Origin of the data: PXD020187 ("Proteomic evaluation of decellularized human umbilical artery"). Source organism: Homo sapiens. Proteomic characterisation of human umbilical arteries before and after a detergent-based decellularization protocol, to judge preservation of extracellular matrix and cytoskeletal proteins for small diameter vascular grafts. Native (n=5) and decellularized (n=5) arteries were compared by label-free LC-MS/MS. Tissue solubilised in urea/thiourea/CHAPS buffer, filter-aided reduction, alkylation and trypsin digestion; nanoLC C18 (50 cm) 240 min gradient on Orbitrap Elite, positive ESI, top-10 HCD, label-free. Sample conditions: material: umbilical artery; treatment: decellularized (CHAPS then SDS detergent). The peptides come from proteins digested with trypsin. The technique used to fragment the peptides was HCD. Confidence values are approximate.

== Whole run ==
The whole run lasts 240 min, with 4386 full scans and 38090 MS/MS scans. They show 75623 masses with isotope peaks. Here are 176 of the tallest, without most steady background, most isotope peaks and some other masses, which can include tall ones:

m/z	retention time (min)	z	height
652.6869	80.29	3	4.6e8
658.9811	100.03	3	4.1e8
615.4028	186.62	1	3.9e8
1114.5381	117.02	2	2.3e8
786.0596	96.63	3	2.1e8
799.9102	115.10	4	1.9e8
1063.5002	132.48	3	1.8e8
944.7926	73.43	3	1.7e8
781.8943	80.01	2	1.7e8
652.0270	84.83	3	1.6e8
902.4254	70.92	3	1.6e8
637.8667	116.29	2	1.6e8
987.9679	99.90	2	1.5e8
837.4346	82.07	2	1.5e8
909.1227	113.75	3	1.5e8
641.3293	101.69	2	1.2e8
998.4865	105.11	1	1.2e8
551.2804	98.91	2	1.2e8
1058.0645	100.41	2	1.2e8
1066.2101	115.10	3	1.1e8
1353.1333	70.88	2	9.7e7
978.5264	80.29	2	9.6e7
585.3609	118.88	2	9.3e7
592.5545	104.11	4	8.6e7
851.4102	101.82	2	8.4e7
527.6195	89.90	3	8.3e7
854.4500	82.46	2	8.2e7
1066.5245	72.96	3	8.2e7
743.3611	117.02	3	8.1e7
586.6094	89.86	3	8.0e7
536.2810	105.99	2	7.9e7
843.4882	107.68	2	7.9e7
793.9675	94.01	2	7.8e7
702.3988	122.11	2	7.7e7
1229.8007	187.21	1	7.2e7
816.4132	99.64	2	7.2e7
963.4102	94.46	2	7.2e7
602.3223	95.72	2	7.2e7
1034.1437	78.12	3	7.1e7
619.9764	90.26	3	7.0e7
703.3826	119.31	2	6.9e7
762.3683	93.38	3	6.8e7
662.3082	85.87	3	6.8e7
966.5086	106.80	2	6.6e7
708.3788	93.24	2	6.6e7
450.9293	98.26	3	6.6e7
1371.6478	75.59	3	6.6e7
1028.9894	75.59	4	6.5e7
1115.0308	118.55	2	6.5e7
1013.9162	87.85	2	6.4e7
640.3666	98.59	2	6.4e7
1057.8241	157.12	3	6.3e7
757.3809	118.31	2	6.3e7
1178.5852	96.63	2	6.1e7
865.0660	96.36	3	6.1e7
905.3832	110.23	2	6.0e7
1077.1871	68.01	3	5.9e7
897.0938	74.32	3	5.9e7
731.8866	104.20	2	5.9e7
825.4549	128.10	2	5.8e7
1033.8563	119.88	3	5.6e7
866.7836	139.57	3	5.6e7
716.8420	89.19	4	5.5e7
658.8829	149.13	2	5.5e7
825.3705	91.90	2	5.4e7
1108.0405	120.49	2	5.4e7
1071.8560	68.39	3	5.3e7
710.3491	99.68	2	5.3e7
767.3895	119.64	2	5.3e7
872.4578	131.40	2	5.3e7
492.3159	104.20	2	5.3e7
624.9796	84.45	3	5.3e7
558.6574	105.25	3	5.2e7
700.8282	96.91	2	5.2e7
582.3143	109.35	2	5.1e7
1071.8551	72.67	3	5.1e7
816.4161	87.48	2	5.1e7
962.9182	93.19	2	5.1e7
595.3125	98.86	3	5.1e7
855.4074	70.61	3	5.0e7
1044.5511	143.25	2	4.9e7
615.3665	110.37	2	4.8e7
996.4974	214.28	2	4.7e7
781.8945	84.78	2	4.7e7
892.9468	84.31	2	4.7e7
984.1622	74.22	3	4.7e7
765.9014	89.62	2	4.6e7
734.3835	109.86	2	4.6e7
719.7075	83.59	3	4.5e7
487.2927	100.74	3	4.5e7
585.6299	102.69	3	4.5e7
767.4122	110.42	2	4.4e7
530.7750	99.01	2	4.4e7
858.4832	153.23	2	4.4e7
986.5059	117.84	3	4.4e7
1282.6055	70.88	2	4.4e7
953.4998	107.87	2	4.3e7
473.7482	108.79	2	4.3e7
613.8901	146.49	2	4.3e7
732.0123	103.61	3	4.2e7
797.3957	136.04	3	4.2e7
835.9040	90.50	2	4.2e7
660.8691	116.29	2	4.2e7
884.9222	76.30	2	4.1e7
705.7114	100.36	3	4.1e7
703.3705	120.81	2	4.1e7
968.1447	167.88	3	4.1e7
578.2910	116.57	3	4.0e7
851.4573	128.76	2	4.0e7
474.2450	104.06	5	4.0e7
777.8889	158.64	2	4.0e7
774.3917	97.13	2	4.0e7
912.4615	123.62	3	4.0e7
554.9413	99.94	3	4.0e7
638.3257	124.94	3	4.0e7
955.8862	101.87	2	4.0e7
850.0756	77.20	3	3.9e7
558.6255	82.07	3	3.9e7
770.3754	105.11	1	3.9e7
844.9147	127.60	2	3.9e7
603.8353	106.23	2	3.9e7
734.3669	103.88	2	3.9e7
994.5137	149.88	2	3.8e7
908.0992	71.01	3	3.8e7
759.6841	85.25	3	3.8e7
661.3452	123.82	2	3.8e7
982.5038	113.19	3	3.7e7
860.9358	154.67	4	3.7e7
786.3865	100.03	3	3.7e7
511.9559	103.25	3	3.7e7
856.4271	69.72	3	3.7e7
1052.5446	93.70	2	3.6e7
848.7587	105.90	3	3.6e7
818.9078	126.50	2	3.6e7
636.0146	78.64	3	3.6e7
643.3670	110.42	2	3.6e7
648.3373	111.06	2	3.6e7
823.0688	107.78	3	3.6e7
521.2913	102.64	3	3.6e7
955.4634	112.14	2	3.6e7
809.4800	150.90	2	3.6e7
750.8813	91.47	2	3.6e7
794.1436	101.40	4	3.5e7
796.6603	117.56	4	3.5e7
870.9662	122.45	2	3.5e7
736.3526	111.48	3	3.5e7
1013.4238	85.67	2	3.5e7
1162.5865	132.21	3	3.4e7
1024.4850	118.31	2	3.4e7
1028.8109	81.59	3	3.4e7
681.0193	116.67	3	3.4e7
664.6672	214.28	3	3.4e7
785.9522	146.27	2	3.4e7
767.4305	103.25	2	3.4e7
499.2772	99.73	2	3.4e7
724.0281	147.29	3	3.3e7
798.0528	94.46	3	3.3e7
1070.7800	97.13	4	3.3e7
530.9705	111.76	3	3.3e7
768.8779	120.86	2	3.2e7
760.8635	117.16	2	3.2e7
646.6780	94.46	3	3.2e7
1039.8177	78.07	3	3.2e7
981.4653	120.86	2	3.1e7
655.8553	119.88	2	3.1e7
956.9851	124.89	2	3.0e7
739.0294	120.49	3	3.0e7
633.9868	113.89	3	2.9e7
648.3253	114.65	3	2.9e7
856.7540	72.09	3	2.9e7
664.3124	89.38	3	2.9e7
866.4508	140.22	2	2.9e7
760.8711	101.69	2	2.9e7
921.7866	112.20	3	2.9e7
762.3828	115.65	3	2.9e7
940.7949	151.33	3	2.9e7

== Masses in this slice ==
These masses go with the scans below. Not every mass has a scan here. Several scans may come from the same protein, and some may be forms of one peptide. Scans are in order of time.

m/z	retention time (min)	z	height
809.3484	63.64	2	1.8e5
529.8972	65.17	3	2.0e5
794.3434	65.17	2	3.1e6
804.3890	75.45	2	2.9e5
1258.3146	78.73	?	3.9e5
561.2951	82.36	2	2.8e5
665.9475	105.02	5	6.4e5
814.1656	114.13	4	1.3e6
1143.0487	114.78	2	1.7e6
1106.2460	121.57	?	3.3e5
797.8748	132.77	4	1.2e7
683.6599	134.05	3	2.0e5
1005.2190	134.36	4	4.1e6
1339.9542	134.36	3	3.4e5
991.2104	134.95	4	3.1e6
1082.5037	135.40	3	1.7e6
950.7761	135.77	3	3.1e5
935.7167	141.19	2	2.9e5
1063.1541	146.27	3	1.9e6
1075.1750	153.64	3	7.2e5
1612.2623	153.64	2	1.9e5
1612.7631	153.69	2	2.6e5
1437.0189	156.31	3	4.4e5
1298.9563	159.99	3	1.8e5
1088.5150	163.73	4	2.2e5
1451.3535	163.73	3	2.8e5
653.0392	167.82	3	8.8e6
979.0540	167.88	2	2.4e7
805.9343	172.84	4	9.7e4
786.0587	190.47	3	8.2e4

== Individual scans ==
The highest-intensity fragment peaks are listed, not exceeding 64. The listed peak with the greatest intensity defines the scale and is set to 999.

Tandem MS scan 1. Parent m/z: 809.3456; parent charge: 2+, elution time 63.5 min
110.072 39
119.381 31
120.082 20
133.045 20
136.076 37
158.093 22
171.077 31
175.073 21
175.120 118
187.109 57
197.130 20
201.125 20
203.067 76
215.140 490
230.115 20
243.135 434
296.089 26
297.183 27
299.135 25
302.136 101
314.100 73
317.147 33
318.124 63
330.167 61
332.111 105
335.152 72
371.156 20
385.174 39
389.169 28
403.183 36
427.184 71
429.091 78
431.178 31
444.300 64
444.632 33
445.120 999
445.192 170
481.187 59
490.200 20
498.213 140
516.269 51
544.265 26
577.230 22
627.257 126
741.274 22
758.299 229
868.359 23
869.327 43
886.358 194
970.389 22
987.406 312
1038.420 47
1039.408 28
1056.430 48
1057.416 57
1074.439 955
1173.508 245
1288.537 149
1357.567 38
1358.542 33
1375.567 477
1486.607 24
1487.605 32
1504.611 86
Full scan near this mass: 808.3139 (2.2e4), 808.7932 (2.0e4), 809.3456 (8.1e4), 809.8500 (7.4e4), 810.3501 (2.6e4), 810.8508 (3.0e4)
Sequences that fit:
* LESDVSAQM(ox)E(me)YC(cam)R | 0.45
From: Fibrinogen beta chain (FGB, P02675), if the peptide is right
Ion assignments: immonium C(cam) 133.045; immonium Y 136.076; y1-NH3 158.093; SD-CO internal 175.073; y1 175.120; VS internal 187.109; SD internal 203.067; a2 215.140; b2 243.135; SDV internal 302.136; ESD-H2O internal 314.100; y2-NH3 318.124; b3 330.167; ESD internal 332.111; y2 335.152; SDVS internal 389.169; b4-H2O 427.184; ESDV internal 431.178; b4 445.192; y3-NH3 481.187; AQM(ox)E(me) internal 490.200; y3 498.213; a5 516.269; b5 544.265; y7-NH3 970.389; y7 987.406; y8-H2O 1056.430; y8-NH3 1057.416; y8 1074.439; y9 1173.508; y10 1288.537; y11-H2O 1357.567; y11-NH3 1358.542; y11 1375.567; y12-H2O 1486.607; y12-H2O 13C 1487.605; y12 1504.611

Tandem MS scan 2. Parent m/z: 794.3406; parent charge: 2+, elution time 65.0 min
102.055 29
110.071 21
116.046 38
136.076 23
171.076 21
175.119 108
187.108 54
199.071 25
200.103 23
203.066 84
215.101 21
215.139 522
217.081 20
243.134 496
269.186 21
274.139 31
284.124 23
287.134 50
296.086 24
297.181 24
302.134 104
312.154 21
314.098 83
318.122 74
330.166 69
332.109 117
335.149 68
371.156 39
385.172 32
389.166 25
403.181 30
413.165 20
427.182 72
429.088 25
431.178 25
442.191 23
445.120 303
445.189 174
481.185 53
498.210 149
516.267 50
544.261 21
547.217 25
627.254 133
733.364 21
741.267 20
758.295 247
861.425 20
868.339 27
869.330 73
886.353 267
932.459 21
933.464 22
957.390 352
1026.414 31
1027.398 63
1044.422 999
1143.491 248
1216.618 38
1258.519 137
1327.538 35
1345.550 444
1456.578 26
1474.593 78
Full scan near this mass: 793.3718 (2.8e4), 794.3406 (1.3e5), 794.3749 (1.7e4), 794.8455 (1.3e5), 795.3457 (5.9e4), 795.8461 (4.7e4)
Sequences that fit:
* LESDVSAQMEYC(cam)R | 0.99
From: Fibrinogen beta chain (FGB, P02675)
Ion assignments: immonium E 102.055; immonium Y 136.076; y1 175.119; VS internal 187.108; ES-H2O internal 199.071; AQ internal 200.103; SD internal 203.066; DV internal 215.101; a2 215.139; ES internal 217.081; b2 243.134; SDV-H2O internal 284.124; SAQ internal 287.134; SDV internal 302.134; b3-H2O 312.154; ESD-H2O internal 314.098; y2-NH3 318.122; b3 330.166; ESD internal 332.109; y2 335.149; SDVS internal 389.166; b4-H2O 427.182; ESDV internal 431.178; b4 445.189; y3-NH3 481.185; y3 498.210; a5 516.267; b5 544.261; y4 627.254; y5-NH3 741.267; y5 758.295; y6-H2O 868.339; y6-NH3 869.330; y6 886.353; y7 957.390; y8-H2O 1026.414; y8-NH3 1027.398; y8 1044.422; y9 1143.491; y10 1258.519; y11-H2O 1327.538; y11 1345.550; y12-H2O 1456.578; y12 1474.593

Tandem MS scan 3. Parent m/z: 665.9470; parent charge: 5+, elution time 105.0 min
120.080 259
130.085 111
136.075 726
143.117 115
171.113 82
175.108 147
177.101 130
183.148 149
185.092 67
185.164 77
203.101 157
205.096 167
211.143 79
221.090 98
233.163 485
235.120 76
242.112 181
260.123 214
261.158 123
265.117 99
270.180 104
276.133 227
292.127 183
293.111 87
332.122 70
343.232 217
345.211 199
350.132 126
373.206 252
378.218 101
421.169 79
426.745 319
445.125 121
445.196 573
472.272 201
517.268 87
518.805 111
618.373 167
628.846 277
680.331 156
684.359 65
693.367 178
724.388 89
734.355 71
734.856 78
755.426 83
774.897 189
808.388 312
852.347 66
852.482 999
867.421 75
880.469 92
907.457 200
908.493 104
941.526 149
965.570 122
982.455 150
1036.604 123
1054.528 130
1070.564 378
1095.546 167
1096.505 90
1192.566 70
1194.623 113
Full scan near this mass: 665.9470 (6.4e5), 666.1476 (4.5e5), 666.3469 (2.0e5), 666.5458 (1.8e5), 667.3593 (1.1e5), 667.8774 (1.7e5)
Sequences that fit:
* TTGIVLDSGDGVTHNVPIYEGYALPHAIM(ox)RL | 0.30
* TTGIVLDSGDGVTHNVPIYEGYALP(ox)HAIMRL | 0.15
* TTGIVLDSGDGVTHNVP(ox)IYEGYALPHAIMRL | 0.15
The doubt is over which residue is modified.
From: Actin, gamma-enteric smooth muscle (ACTG2, P63267) (or a close relative), if the peptide is right
Ion assignments, taking the likeliest candidate: immonium Y 136.075; a2 175.108; b2-H2O 185.092; b2 203.101; b3-H2O 242.112; b3 260.123; GIV internal 270.180; GYA internal 292.127; YEG-H2O internal 332.122; a4 345.211; YEG internal 350.132; b4 373.206; EGYA internal 421.169; b5 472.272; y13^3+ 517.268; b15^2+ 734.355; b15^2+ 13C 734.856; y15^2+ 880.469

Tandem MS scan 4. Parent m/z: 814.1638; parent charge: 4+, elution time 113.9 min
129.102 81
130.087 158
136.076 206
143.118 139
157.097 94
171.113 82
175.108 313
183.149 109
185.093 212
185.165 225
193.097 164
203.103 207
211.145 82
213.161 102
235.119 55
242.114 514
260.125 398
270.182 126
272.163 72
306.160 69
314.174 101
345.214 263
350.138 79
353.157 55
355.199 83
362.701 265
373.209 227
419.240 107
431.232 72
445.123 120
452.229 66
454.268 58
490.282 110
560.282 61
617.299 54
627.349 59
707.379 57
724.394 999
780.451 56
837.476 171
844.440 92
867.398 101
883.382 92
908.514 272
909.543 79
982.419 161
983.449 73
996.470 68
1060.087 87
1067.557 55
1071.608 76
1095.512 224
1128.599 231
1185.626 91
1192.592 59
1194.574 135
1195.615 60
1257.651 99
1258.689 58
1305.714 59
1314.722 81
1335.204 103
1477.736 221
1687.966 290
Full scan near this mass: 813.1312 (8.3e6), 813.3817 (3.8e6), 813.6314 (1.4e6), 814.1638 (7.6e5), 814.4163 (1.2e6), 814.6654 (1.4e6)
Sequences that fit:
* TTGIVLDSGDGVTH(cam)NVPIYEGYALPHAIMR | 0.10
* TTGIVLD(cam)SGDGVTHNVPIYEGYALPHAIMR | 0.10
* TTGIVLDSGD(cam)GVTHNVPIYEGYALPHAIMR | 0.10
* TTGIVLDSGDGVTHNVPIYE(cam)GYALPHAIMR | 0.05
The doubt is over which residue is modified.
From: Actin, gamma-enteric smooth muscle (ACTG2, P63267) (or a close relative), if the peptide is right
Ion assignments, taking the likeliest candidate: GV-CO internal 129.102; immonium Y 136.076; GI-CO internal 143.118; GV internal 157.097; GI internal 171.113; a2 175.108; PI-CO internal 183.149; b2-H2O 185.093; IV-CO internal 185.165; b2 203.103; PI internal 211.145; IV internal 213.161; PH internal 235.119; b3-H2O 242.114; b3 260.125; GIV internal 270.182; TGI internal 272.163; y2 306.160; y5^2+ 314.174; a4 345.214; YEG internal 350.138; b4-H2O 355.199; y6^2+ 362.701; b4 373.209; y3 419.240; GVTH(cam) internal 452.229; b5-H2O 454.268; y4 490.282; y6 724.394; y7 837.476; b9 844.440; y8 908.514; y10 1128.599; y11 1257.651

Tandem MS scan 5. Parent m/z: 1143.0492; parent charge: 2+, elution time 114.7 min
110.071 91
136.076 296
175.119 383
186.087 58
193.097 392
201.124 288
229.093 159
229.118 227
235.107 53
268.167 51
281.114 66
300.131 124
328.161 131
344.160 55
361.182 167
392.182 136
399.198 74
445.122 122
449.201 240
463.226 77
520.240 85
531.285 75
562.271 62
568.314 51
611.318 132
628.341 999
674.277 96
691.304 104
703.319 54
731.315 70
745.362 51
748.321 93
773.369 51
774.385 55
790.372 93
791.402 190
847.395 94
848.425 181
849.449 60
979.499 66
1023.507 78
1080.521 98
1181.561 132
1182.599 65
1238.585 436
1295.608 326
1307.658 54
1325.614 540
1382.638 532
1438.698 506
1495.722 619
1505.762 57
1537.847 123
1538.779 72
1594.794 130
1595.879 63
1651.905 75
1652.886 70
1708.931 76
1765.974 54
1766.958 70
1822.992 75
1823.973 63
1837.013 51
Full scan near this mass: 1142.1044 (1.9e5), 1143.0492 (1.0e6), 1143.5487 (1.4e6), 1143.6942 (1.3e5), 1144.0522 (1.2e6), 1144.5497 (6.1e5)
Sequences that fit:
* DLYANNVLSGGTTM(cam)YPGIADR | 0.70
From: Actin, gamma-enteric smooth muscle (ACTG2, P63267) (or a close relative), if the peptide is right
Ion assignments: immonium Y 136.076; y1 175.119; AN internal 186.087; a2 201.124; NN internal 229.093; b2 229.118; YA internal 235.107; PGI internal 268.167; ANN internal 300.131; NNV internal 328.161; y3-NH3 344.160; y3 361.182; b3 392.182; ANNV internal 399.198; y5 531.285; y6-NH3 611.318; y6 628.341; b6-NH3 674.277; b6 691.304; y7-NH3 774.385; b7 790.372; y7 791.402; y9 1080.521; y10 1181.561; y11 1238.585; y12 1295.608; y13 1382.638; y14 1495.722; y15 1594.794

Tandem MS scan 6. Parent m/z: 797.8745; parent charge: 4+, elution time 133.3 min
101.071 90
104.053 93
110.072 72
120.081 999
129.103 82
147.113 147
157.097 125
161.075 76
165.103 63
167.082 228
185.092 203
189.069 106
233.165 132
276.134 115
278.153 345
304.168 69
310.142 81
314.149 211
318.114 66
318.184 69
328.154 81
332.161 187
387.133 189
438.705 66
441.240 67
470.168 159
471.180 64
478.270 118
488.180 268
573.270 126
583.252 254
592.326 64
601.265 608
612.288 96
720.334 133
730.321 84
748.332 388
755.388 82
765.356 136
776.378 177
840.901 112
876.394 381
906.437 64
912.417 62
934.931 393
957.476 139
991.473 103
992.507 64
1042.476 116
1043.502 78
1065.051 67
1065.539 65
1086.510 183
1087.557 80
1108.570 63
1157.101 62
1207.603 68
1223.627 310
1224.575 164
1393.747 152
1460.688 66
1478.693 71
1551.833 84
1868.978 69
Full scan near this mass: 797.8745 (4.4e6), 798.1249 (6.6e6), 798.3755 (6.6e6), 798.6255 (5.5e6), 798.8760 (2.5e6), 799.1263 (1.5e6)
Sequences that fit:
* C(cam)PETLFQPSFIGMESAGIHETTYNSIMK | 0.99
From: Actin, gamma-enteric smooth muscle (ACTG2, P63267) (or a close relative)
Ion assignments: immonium Q 101.071; immonium M 104.053; immonium H 110.072; immonium F 120.081; y1-H2O 129.103; y1 147.113; PS-CO internal 157.097; GM-CO internal 161.075; PS-H2O internal 167.082; PS internal 185.092; GM internal 189.069; FQ internal 276.134; y2 278.153; PET-H2O internal 310.142; PSF-H2O internal 314.149; GME internal 318.114; FIG internal 318.184; PET internal 328.154; PSF internal 332.161; b3 387.133; PETL internal 441.240; b4-H2O 470.168; b4-H2O 13C 471.180; y4 478.270; b4 488.180; a5 573.270; b5-H2O 583.252; b5 601.265; y10^2+ 612.288; a6 720.334; b6-H2O 730.321; b6 748.332; y6 755.388; y14^2+ 776.378; y15^2+ 840.901; b7 876.394; y17^2+ 934.931; y8 957.476; y18^2+ 991.473; b9-H2O 1042.476; y9 1086.510

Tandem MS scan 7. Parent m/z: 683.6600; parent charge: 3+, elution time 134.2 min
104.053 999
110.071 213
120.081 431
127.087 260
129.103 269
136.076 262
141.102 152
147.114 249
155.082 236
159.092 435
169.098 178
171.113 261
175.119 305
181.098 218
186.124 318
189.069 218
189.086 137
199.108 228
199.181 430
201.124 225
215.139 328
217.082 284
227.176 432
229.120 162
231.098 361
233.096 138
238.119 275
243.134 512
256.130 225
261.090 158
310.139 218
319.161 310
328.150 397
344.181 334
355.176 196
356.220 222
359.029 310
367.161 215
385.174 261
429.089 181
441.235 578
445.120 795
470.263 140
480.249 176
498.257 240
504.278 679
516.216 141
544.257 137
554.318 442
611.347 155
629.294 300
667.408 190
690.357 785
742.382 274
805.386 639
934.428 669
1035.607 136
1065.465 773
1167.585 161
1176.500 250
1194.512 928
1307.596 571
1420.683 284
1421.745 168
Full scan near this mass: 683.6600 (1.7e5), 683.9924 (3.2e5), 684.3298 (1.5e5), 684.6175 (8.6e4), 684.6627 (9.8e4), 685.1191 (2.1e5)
Sequences that fit:
* MGPTELLIEMEDWK(cam)GDK | 0.75
From: Fibrinogen beta chain (FGB, P02675), if the peptide is right
Ion assignments: immonium M 104.053; GP-CO internal 127.087; y1-H2O 129.103; y1 147.114; GP internal 155.082; immonium W 159.092; PT-CO internal 171.113; PT-H2O internal 181.098; b2 189.069; PT internal 199.108; LL-CO internal 199.181; EL-CO internal 215.139; LL internal 227.176; TE internal 231.098; EM-CO internal 233.096; GPT-H2O internal 238.119; EL internal 243.134; GPT internal 256.130; EM internal 261.090; PTE-H2O internal 310.139; y3 319.161; PTE internal 328.150; TEL internal 344.181; ELL internal 356.220; GPTE internal 385.174; PTEL internal 441.235; y4 504.278; b5 516.216; DWK(cam)G internal 544.257; PTELL internal 554.318; b6 629.294; PTELLI internal 667.408; y5 690.357; b7 742.382; y6 805.386; y7 934.428; y8 1065.465; y9-H2O 1176.500; y9 1194.512; y10 1307.596; y11 1420.683

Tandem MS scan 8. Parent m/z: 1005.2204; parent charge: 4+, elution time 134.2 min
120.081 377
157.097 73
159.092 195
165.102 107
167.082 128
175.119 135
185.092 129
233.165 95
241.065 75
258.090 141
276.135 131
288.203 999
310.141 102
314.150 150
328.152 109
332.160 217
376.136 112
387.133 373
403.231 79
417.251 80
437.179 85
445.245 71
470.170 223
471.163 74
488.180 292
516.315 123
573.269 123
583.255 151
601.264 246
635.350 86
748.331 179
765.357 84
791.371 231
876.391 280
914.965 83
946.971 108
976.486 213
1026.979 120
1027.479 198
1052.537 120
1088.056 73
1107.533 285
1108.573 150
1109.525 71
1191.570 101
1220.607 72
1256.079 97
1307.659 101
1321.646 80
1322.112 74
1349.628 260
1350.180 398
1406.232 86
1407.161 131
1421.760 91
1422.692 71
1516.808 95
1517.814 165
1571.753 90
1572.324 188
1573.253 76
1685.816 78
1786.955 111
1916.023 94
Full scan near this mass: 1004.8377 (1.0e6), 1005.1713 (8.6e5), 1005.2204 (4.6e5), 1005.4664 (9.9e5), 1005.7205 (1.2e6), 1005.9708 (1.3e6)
Relative to scan 6, the neutral mass is about 829.38 Da heavier. Shared peaks include that scan's b3, b4, b5, b6 and b7. Moved by the same mass, divided by the ion's charge: scan 6's y1 to 976.486 (y7 here), y2 to 1107.533 (y8 here), y4 to 1307.659 (y10 here), y10^2+ to 1026.979 (y16^2+ here), y17^2+ to 1349.628 (y23^2+ here).
Sequences that fit:
* C(cam)PETLFQPSFIGMESAGIHETTYNSIMK(cam)C(cam)DIDIR | 0.90
From: Actin, gamma-enteric smooth muscle (ACTG2, P63267) (or a close relative)
Ion assignments: immonium F 120.081; PS-CO internal 157.097; PS-H2O internal 167.082; y1 175.119; PS internal 185.092; b2 258.090; FQ internal 276.135; y2 288.203; PET-H2O internal 310.141; PSF-H2O internal 314.150; PET internal 328.152; PSF internal 332.160; b3 387.133; y3 403.231; PSFI internal 445.245; b4-H2O 470.170; b4 488.180; y4 516.315; a5 573.269; b5-H2O 583.255; b5 601.264; b6 748.331; y19^3+ 765.357; y6 791.371; b7 876.391; y7 976.486; y16^2+ 1026.979; y16^2+ 13C 1027.479; y8 1107.533; y9 1220.607; y10 1307.659; y23^2+ 1349.628; y27^2+ 1571.753; y13 1685.816

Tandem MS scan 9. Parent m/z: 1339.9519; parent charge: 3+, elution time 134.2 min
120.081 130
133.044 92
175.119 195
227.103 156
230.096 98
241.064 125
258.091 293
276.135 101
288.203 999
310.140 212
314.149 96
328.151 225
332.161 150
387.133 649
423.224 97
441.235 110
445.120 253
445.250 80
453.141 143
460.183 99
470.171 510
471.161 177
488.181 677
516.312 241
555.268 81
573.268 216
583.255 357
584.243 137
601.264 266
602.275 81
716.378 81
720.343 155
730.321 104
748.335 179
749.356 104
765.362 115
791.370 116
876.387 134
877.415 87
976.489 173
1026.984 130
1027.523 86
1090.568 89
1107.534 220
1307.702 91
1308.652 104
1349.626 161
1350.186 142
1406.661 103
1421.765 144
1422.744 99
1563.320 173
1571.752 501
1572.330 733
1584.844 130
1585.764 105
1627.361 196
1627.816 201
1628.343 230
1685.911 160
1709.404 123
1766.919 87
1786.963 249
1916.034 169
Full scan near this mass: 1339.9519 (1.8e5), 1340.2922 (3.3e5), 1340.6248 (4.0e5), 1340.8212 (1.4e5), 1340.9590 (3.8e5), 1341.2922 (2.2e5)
Sequences that fit:
* C(cam)PETLFQPSFIGMESAGIHETTYNSIMK(cam)C(cam)DIDIR | 0.40
From: Actin, gamma-enteric smooth muscle (ACTG2, P63267) (or a close relative), if the peptide is right
Ion assignments: immonium F 120.081; a1 133.044; y1 175.119; PE internal 227.103; a2 230.096; b2 258.091; FQ internal 276.135; y2 288.203; PET-H2O internal 310.140; PSF-H2O internal 314.149; PET internal 328.151; PSF internal 332.161; b3 387.133; PETL internal 441.235; PSFI internal 445.250; a4 460.183; b4-H2O 470.171; b4 488.181; y4 516.312; a5 573.268; b5-H2O 583.255; b5 601.264; b5 13C 602.275; a6 720.343; b6-H2O 730.321; b6 748.335; y6 791.370; b7 876.387; y7 976.489; y16^2+ 1026.984; y8 1107.534; y23^2+ 1349.626; y27^2+ 1571.752

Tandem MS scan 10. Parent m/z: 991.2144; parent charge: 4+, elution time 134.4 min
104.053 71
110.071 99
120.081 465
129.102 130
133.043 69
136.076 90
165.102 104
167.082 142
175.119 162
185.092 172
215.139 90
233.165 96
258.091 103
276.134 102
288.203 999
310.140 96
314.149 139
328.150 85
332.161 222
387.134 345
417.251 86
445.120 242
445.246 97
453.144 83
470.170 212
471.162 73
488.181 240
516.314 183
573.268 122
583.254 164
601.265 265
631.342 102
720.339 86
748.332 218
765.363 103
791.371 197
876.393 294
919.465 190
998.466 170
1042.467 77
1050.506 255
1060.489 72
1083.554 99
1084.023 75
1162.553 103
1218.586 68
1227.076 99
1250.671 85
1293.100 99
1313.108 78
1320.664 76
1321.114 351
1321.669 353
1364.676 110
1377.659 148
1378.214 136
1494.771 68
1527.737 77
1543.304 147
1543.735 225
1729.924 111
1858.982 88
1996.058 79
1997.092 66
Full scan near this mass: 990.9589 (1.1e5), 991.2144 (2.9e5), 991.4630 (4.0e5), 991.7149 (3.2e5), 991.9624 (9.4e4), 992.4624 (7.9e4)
Sequences that fit:
* C(cam)PETLFQPSFIGMESAGIHETTYNSIMKC(cam)DIDIR picked at isotope +1 | 0.90
From: Actin, gamma-enteric smooth muscle (ACTG2, P63267) (or a close relative)
Ion assignments: immonium M 104.053; immonium H 110.071; immonium F 120.081; a1 133.043; immonium Y 136.076; PS-H2O internal 167.082; y1 175.119; PS internal 185.092; TL internal 215.139; b2 258.091; FQ internal 276.134; y2 288.203; PET-H2O internal 310.140; PSF-H2O internal 314.149; PET internal 328.150; PSF internal 332.161; b3 387.134; PSFI internal 445.246; b4-H2O 470.170; b4 488.181; y4 516.314; a5 573.268; b5-H2O 583.254; b5 601.265; y5 631.342; a6 720.339; b6 748.332; y6 791.371; b7 876.393; y7 919.465; y16^2+ 998.466; b9-H2O 1042.467; y8 1050.506; b9 1060.489; y20^2+ 1162.553; y21^2+ 1227.076; y23^2+ 1321.114; y11 1364.676; b12 1377.659; y12 1527.737

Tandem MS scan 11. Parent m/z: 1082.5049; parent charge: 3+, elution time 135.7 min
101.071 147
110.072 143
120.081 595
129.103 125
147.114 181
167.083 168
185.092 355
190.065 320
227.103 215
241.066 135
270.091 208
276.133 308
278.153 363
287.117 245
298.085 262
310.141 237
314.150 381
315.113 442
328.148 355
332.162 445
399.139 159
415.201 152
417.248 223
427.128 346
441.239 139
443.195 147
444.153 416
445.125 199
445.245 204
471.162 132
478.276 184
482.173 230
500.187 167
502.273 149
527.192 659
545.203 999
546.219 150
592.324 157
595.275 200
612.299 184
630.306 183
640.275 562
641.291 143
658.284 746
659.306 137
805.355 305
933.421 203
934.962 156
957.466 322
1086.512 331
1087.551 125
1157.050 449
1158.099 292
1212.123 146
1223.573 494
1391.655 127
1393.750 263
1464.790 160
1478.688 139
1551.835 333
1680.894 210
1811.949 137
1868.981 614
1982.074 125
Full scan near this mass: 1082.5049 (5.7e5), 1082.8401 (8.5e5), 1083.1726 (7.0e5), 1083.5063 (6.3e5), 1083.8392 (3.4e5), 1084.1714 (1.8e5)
Sequences that fit:
* (cam)-C(cam)PETLFQPSFIGMESAGIHETTYNSIMK | 0.30
* C(cam)PE(cam)TLFQPSFIGMESAGIHETTYNSIMK | 0.05
The doubt is over which residue is modified.
From: Actin, gamma-enteric smooth muscle (ACTG2, P63267) (or a close relative), if the peptide is right
Ion assignments, taking the likeliest candidate: immonium Q 101.071; immonium H 110.072; immonium F 120.081; y1-H2O 129.103; y1 147.114; PS-H2O internal 167.083; PS internal 185.092; a1 190.065; PE internal 227.103; FQ internal 276.133; y2 278.153; a2 287.117; PET-H2O internal 310.141; PSF-H2O internal 314.150; b2 315.113; PET internal 328.148; PSF internal 332.162; PETL internal 441.239; b3 444.153; PSFI internal 445.245; y4 478.276; PSFIG internal 502.273; b4-H2O 527.192; b4 545.203; y5 592.324; y10^2+ 612.299; b5-H2O 640.275; b5 658.284; b6 805.355; b7 933.421; y8 957.466; y9 1086.512; y21^2+ 1157.050; y10 1223.573

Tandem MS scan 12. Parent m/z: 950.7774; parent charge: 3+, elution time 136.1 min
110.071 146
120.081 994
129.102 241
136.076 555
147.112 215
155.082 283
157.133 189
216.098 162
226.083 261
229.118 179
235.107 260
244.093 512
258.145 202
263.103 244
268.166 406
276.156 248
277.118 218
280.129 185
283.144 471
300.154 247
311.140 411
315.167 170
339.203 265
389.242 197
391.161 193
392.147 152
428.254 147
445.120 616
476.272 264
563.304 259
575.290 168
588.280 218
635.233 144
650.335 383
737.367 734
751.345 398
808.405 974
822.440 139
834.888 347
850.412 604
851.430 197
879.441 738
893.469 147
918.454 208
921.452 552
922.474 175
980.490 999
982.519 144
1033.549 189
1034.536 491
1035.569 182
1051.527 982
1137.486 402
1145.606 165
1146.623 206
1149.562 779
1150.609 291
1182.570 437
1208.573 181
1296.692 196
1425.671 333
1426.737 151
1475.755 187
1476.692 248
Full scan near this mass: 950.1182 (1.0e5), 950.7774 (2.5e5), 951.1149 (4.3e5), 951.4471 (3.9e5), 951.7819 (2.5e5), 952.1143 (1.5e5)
Sequences that fit:
* EK(cam)LC(cam)YVALDFENEMATAASSSSLEK | 0.70
From: Actin, gamma-enteric smooth muscle (ACTG2, P63267) (or a close relative), if the peptide is right
Ion assignments: immonium F 120.081; y1-H2O 129.102; immonium Y 136.076; y1 147.112; EN-CO internal 216.098; EN-H2O internal 226.083; LD internal 229.118; DF-CO internal 235.107; EN internal 244.093; y2-H2O 258.145; DF internal 263.103; y2 276.156; FE internal 277.118; ALD internal 300.154; b2 315.167; y3 389.242; FEN internal 391.161; DFE internal 392.147; b3 428.254; y4 476.272; y5 563.304; b9^2+ 575.290; b4 588.280; y6 650.335; y7 737.367; b5 751.345; y8 808.405; b13^2+ 834.888; b6 850.412; b6 13C 851.430; y9 879.441; b7 921.452; y10 980.490; b8 1034.536; y11 1051.527; b9 1149.562; y12 1182.570; b11 1425.671

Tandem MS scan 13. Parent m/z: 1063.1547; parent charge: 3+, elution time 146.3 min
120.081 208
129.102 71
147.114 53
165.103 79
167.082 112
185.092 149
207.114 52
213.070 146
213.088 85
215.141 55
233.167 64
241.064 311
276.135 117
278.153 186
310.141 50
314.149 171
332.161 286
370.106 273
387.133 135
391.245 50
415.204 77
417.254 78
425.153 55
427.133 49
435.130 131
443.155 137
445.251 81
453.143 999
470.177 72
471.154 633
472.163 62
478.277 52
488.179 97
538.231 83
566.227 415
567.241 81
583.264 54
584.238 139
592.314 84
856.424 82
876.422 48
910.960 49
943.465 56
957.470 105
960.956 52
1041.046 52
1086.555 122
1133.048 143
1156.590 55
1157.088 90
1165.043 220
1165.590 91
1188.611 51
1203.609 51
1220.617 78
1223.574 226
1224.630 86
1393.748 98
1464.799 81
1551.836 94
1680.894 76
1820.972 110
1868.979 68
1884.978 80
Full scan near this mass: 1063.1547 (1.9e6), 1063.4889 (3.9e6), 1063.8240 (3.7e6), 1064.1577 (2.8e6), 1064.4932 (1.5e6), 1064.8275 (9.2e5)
Sequences that fit: unknown

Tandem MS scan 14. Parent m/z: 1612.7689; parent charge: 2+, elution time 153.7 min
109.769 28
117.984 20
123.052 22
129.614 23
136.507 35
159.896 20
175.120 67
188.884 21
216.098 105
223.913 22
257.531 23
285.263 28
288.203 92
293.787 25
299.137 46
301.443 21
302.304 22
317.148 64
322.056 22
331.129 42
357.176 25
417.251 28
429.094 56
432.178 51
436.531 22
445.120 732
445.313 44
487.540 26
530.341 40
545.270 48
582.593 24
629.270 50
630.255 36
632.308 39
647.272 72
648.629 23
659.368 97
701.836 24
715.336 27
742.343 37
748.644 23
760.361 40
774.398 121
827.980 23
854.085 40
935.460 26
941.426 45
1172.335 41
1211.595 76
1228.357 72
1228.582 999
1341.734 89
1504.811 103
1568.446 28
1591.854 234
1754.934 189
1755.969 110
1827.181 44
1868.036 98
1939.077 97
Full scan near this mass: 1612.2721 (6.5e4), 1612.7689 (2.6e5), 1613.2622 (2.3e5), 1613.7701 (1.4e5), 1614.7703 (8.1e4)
Sequences that fit:
* SQTSQDLFSYQALYSYIPQNDDELELR picked at isotope +1 | 0.90
From: Sorbin and SH3 domain-containing protein 1 (SORBS1, Q9BX66)
Ion assignments: y1 175.120; b2 216.098; y2 288.203; b3-H2O 299.137; b3 317.148; SQD internal 331.129; QDL internal 357.176; y3 417.251; TSQD internal 432.178; y4 530.341; b6-H2O 629.270; b6-NH3 630.255; b6 647.272; y5 659.368; b7-H2O 742.343; b7 760.361; y6 774.398; y10-NH3 1211.595; y10 1228.582

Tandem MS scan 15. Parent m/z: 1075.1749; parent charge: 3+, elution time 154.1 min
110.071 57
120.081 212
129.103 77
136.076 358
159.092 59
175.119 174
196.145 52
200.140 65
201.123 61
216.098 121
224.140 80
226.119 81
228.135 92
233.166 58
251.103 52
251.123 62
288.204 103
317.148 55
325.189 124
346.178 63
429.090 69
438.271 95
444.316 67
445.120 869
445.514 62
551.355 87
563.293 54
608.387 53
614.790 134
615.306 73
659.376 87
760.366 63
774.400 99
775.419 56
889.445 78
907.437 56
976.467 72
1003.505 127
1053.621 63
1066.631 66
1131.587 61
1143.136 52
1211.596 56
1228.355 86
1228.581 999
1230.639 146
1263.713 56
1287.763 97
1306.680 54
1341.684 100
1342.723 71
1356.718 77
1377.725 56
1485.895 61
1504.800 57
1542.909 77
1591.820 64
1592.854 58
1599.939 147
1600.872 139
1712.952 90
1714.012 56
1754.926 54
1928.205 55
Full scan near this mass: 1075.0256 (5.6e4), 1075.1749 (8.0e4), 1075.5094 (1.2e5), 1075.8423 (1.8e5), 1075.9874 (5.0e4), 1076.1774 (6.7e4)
Sequences that fit:
* SQTSQDLFSYQALYSYIPQNDDELELR | 0.99
From: Sorbin and SH3 domain-containing protein 1 (SORBS1, Q9BX66)
Ion assignments: immonium F 120.081; immonium Y 136.076; y1 175.119; b2 216.098; PQ internal 226.119; SY internal 251.103; y2 288.204; b3 317.148; y10^2+ 614.790; y5 659.376; b7 760.366; y6 774.400; y7 889.445; b8 907.437; b9-H2O 976.467; y8 1003.505; y10-NH3 1211.596; y10 1228.581; y11 1341.684; y13 1591.820

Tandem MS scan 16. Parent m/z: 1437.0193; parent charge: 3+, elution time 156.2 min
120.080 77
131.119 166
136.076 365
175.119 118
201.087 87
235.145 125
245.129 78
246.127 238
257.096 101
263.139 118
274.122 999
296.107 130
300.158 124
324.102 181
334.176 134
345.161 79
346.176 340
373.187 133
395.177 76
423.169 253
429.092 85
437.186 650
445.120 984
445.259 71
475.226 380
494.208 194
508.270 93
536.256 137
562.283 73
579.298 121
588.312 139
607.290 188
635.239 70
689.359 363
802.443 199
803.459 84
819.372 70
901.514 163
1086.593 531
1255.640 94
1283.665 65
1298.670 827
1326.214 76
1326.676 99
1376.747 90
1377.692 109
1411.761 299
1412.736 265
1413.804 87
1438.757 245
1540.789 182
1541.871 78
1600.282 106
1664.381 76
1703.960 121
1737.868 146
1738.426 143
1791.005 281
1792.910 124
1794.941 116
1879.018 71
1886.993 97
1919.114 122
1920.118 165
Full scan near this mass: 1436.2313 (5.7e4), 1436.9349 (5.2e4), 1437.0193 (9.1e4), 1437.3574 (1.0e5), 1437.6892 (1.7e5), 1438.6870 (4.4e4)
Sequences that fit:
* LC(cam)YVALDFENEMATAASSSSLEKSYELPDGQVITIGNER picked at isotope +1 | 0.85
From: Actin, gamma-enteric smooth muscle (ACTG2, P63267) (or a close relative)
Ion assignments: immonium F 120.080; immonium Y 136.076; y1 175.119; YV-CO internal 235.145; a2 246.127; YV internal 263.139; b2 274.122; C(cam)Y-CO internal 296.107; ALD internal 300.158; C(cam)Y internal 324.102; YVA internal 334.176; C(cam)YV internal 423.169; b3 437.186; y4 475.226; C(cam)YVA internal 494.208; b4 536.256; a5 579.298; y5 588.312; b5 607.290; y6 689.359; y7 802.443; y7 13C 803.459; y8 901.514; y10 1086.593; y12 1298.670; y13 1411.761; y14 1540.789

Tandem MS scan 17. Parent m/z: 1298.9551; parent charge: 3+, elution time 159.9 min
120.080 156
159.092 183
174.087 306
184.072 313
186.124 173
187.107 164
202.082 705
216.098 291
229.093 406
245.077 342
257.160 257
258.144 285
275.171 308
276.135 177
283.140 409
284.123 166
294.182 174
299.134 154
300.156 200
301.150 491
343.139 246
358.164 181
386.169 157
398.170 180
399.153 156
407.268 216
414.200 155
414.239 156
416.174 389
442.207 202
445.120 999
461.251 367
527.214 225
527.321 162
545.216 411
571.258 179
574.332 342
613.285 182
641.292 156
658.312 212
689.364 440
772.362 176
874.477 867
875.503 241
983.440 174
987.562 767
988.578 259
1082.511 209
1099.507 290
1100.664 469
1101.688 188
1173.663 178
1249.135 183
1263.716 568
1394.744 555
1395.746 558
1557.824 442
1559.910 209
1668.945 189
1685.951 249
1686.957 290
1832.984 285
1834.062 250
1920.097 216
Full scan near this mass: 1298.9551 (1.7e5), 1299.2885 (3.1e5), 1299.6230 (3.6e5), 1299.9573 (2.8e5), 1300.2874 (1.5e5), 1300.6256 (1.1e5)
Sequences that fit:
* NSVDELNNNVEAVSQTSSSSFQYMYLLK(cam)DLWQK | 0.75
From: Fibrinogen beta chain (FGB, P02675), if the peptide is right
Ion assignments: immonium F 120.080; immonium W 159.092; a2 174.087; b2-H2O 184.072; SV internal 187.107; b2 202.082; SQ internal 216.098; NN internal 229.093; DE internal 245.077; y2-H2O 257.160; y2-NH3 258.144; y2 275.171; FQ internal 276.135; b3-H2O 283.140; b3-NH3 284.123; VEA internal 300.156; b3 301.150; NNN internal 343.139; DEL internal 358.164; b4-H2O 398.170; b4-NH3 399.153; NVEA internal 414.200; LK(cam)D internal 414.239; b4 416.174; NNNV internal 442.207; y3 461.251; b5-H2O 527.214; LLK(cam)D internal 527.321; b5 545.216; YMYL internal 571.258; y4 574.332; b6-NH3 641.292; b6 658.312; y5 689.364; b7 772.362; y6 874.477; y7 987.562; y7 13C 988.578; b10-NH3 1082.511; b10 1099.507; y8 1100.664; y20^2+ 1249.135; y9 1263.716; y10 1394.744; y10 13C 1395.746; y11 1557.824; y13 1832.984

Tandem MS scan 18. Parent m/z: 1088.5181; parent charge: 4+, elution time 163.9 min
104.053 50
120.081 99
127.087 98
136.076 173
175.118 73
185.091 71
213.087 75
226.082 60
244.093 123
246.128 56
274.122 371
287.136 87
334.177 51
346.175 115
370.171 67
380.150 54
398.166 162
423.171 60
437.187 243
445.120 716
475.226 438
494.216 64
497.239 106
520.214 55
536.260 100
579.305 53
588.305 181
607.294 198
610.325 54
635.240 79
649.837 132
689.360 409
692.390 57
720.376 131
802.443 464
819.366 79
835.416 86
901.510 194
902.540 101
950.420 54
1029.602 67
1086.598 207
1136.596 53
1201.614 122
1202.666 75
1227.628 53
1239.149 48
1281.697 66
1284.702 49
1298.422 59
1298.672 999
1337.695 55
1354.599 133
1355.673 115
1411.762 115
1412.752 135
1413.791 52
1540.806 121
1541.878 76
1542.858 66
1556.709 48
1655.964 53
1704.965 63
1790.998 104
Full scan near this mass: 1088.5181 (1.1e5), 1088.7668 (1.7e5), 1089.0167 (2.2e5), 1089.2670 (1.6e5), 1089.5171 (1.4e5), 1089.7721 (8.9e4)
Sequences that fit:
* LC(cam)YVALDFEQ(deam)EMATVASSSSLEKSYELPDGQVITIGNER | 0.40
* LC(cam)YVALDFEQEMATVASSSSLEKSYELPDGQVITIGNER picked at isotope +1 | 0.35
From: POTE ankyrin domain family member F (POTEF, A5A3E0), if the peptide is right
Ion assignments, taking the likeliest candidate: immonium M 104.053; immonium F 120.081; immonium Y 136.076; y1 175.118; PD-CO internal 185.091; PD internal 213.087; NE-H2O internal 226.082; NE internal 244.093; a2 246.128; b2 274.122; y2-NH3 287.136; YVA internal 334.177; SYE internal 380.150; PDGQ internal 398.166; C(cam)YV internal 423.171; b3 437.187; y4 475.226; PDGQV internal 497.239; b4 536.260; a5 579.305; y5 588.305; b5 607.294; PDGQVI internal 610.325; y12^2+ 649.837; y6 689.360; a6 692.390; b6 720.376; y7 802.443; b7 835.416; y8 901.510; y10 1086.598; y11 1201.614; y12 1298.672; y13 1411.762; y13 13C 1412.752; y14 1540.806

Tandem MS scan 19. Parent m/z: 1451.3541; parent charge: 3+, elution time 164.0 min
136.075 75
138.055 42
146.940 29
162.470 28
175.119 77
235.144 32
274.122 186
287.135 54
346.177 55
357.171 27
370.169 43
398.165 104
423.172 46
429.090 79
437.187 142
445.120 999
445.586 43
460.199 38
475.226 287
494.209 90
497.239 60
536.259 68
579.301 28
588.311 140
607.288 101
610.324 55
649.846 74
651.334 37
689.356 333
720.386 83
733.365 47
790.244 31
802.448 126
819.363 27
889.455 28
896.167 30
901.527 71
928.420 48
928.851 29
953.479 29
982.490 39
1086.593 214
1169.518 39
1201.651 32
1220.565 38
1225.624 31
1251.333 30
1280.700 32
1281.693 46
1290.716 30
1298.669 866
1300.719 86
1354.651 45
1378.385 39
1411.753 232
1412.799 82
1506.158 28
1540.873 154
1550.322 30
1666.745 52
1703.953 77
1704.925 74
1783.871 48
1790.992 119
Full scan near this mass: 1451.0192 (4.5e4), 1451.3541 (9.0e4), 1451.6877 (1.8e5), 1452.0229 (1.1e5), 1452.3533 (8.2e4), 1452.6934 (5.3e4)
Sequences that fit: no peptide assigned

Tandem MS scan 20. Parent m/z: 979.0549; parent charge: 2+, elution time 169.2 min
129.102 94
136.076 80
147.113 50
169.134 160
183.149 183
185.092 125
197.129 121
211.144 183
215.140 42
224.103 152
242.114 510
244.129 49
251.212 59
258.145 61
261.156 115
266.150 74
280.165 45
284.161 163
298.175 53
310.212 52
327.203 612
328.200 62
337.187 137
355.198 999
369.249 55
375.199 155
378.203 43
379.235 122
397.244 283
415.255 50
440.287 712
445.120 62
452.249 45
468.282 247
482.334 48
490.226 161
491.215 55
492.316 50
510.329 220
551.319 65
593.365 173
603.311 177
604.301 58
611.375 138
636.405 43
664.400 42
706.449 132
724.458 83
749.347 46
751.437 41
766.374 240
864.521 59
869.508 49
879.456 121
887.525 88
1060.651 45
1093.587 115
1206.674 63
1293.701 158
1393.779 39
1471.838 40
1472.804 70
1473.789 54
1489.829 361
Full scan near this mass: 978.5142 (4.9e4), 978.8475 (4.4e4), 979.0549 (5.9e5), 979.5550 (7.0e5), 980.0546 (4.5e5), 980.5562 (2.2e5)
Sequences that fit:
* LPSGLPVSLLTLYLDNNK | 0.99
From: Lumican (LUM, P51884)
Ion assignments: y1-H2O 129.102; immonium Y 136.076; y1 147.113; PV-CO internal 169.134; a2 183.149; PS internal 185.092; PV internal 197.129; b2 211.144; LT internal 215.140; PSG-H2O internal 224.103; PSG internal 242.114; y2-NH3 244.129; SGL internal 258.145; y2 261.156; PVS-H2O internal 266.150; b3-H2O 280.165; PVS internal 284.161; b3 298.175; LPV internal 310.212; a4 327.203; a4 13C 328.200; b4-H2O 337.187; b4 355.198; y3 375.199; TLY internal 378.203; LPVS internal 397.244; SLLT internal 415.255; a5 440.287; PSGLP internal 452.249; b5 468.282; y4 490.226; PVSLL internal 510.329; PSGLPV internal 551.319; y5 603.311; PVSLLT internal 611.375; a7 636.405; b7 664.400; y6-NH3 749.347; b8 751.437; y6 766.374; b9 864.521; y7 879.456; b11-H2O 1060.651; y9 1093.587; y10 1206.674; y11 1293.701; y13-NH3 1472.804; y13-NH3 13C 1473.789; y13 1489.829

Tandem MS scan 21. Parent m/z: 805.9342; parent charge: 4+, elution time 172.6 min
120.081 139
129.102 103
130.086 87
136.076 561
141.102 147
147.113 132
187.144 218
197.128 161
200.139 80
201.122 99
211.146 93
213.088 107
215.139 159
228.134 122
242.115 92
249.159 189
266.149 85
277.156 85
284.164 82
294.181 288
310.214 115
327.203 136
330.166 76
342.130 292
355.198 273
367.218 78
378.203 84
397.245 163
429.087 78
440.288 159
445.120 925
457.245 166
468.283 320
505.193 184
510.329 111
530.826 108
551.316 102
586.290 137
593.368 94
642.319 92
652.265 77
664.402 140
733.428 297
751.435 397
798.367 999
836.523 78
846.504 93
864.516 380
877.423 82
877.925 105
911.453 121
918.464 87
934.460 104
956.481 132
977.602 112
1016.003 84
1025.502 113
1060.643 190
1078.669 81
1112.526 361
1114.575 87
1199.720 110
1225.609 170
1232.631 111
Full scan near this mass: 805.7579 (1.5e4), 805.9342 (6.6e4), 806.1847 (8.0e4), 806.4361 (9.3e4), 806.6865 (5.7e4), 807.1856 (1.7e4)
Against scan 20, this peptide measures about 1263.61 Da heavier. The peaks in common include that scan's b2, b4, b5, b7, b8, b9 and y1.
Sequences that fit:
* LPSGLPVSLLTLYLDNNK(cam)ISNIPDEYFK | 0.70
From: Lumican (LUM, P51884), if the peptide is right
Ion assignments: immonium F 120.081; y1-H2O 129.102; y1-NH3 130.086; immonium Y 136.076; y1 147.113; LT-CO internal 187.144; PV internal 197.128; NI-CO internal 200.139; SL internal 201.122; b2 211.146; PD internal 213.088; LT internal 215.139; NI internal 228.134; PSG internal 242.115; PVS-H2O internal 266.149; y2-NH3 277.156; PVS internal 284.164; y2 294.181; LPV internal 310.214; a4 327.203; PDE internal 342.130; b4 355.198; TLY internal 378.203; LPVS internal 397.245; a5 440.288; y3 457.245; b5 468.283; PDEY internal 505.193; PVSLL internal 510.329; PSGLPV internal 551.316; y4 586.290; PDEYF internal 652.265; b7 664.402; b8-H2O 733.428; b8 751.435; y6 798.367; a9 836.523; b9-H2O 846.504; b9 864.516; y14^2+ 877.423; y14^2+ 13C 877.925; y7 911.453; b10 977.602; y8 1025.502; b11-H2O 1060.643; y9 1112.526; y10 1225.609

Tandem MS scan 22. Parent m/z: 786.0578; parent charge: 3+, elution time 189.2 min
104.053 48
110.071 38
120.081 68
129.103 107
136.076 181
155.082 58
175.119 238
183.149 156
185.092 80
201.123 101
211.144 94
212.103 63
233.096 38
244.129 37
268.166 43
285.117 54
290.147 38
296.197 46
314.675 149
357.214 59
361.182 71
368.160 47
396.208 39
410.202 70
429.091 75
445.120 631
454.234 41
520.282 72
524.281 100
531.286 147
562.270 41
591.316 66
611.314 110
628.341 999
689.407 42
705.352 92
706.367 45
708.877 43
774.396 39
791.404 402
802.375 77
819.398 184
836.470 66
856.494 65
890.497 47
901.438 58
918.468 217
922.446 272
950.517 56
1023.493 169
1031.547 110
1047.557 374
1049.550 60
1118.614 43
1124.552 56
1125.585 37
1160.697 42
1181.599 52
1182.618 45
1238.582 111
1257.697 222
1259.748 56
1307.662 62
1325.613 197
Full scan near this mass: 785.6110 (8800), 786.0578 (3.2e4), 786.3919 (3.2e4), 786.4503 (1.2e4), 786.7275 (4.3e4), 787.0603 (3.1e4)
Sequences that fit:
* KDLYANNVLSGGTTMYPGIADR | 0.99
From: Actin, gamma-enteric smooth muscle (ACTG2, P63267) (or a close relative)
Ion assignments: immonium M 104.053; immonium Y 136.076; PG internal 155.082; y1 175.119; LS internal 201.123; TM internal 233.096; b2 244.129; PGI internal 268.166; y2 290.147; y6^2+ 314.675; b3 357.214; y3 361.182; y7^2+ 396.208; b7^2+ 410.202; PGIAD internal 454.234; b4 520.282; y5 531.286; b5 591.316; y6-NH3 611.314; y6 628.341; b6 705.352; b6 13C 706.367; y7 791.404; b7-NH3 802.375; b7 819.398; b8-NH3 901.438; b8 918.468; y8 922.446; y9 1023.493; b9 1031.547; y10 1124.552; y12 1238.582; y13 1325.613

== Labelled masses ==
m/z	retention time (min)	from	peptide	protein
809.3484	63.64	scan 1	LESDVSAQM(ox)E(me)YC(cam)R (only a guess)	FGB, if the peptide is right
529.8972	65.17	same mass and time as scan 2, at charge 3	LESDVSAQMEYC(cam)R	FGB
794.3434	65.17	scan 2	LESDVSAQMEYC(cam)R	FGB
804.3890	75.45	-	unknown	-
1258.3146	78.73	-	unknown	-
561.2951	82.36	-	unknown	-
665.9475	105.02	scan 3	TTGIVLDSGDGVTHNVPIYEGYALPHAIM(ox)RL (only a guess)	ACTG2 (or a close relative), if the peptide is right
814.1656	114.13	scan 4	TTGIVLDSGDGVTH(cam)NVPIYEGYALPHAIMR (only a guess)	ACTG2 (or a close relative), if the peptide is right
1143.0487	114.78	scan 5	DLYANNVLSGGTTM(cam)YPGIADR (uncertain)	ACTG2 (or a close relative), if the peptide is right
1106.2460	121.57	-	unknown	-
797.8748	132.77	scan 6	C(cam)PETLFQPSFIGMESAGIHETTYNSIMK	ACTG2 (or a close relative)
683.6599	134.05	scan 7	MGPTELLIEMEDWK(cam)GDK (uncertain)	FGB, if the peptide is right
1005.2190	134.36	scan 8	C(cam)PETLFQPSFIGMESAGIHETTYNSIMK(cam)C(cam)DIDIR	ACTG2 (or a close relative)
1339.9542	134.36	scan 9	C(cam)PETLFQPSFIGMESAGIHETTYNSIMK(cam)C(cam)DIDIR (only a guess)	ACTG2 (or a close relative), if the peptide is right
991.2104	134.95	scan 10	C(cam)PETLFQPSFIGMESAGIHETTYNSIMKC(cam)DIDIR picked at isotope +1	ACTG2 (or a close relative)
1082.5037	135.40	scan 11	(cam)-C(cam)PETLFQPSFIGMESAGIHETTYNSIMK (only a guess)	ACTG2 (or a close relative), if the peptide is right
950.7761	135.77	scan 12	EK(cam)LC(cam)YVALDFENEMATAASSSSLEK (uncertain)	ACTG2 (or a close relative), if the peptide is right
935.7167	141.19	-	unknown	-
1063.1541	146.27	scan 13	unknown	-
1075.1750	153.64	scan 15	SQTSQDLFSYQALYSYIPQNDDELELR	SORBS1
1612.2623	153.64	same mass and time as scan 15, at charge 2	SQTSQDLFSYQALYSYIPQNDDELELR	SORBS1
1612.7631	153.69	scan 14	SQTSQDLFSYQALYSYIPQNDDELELR picked at isotope +1	SORBS1
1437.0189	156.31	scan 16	LC(cam)YVALDFENEMATAASSSSLEKSYELPDGQVITIGNER picked at isotope +1	ACTG2 (or a close relative)
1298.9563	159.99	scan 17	NSVDELNNNVEAVSQTSSSSFQYMYLLK(cam)DLWQK (uncertain)	FGB, if the peptide is right
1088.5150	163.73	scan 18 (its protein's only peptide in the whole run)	LC(cam)YVALDFEQ(deam)EMATVASSSSLEKSYELPDGQVITIGNER (only a guess)	POTEF, if the peptide is right (rests on one peptide)
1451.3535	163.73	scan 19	unknown	-
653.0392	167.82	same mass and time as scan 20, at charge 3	LPSGLPVSLLTLYLDNNK	LUM
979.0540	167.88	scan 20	LPSGLPVSLLTLYLDNNK	LUM
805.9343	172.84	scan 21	LPSGLPVSLLTLYLDNNK(cam)ISNIPDEYFK (uncertain)	LUM, if the peptide is right
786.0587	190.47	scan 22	KDLYANNVLSGGTTMYPGIADR	ACTG2 (or a close relative)

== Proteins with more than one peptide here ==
- Scans 6, 8, 10, 16 and 22: 4 peptides of Actin, gamma-enteric smooth muscle (ACTG2, P63267). These scans cover residues 217-255 and 258-313 of its 376 residues. Each could also come from a close relative. Scans 3, 4, 5, 9, 11 and 12 may belong here too.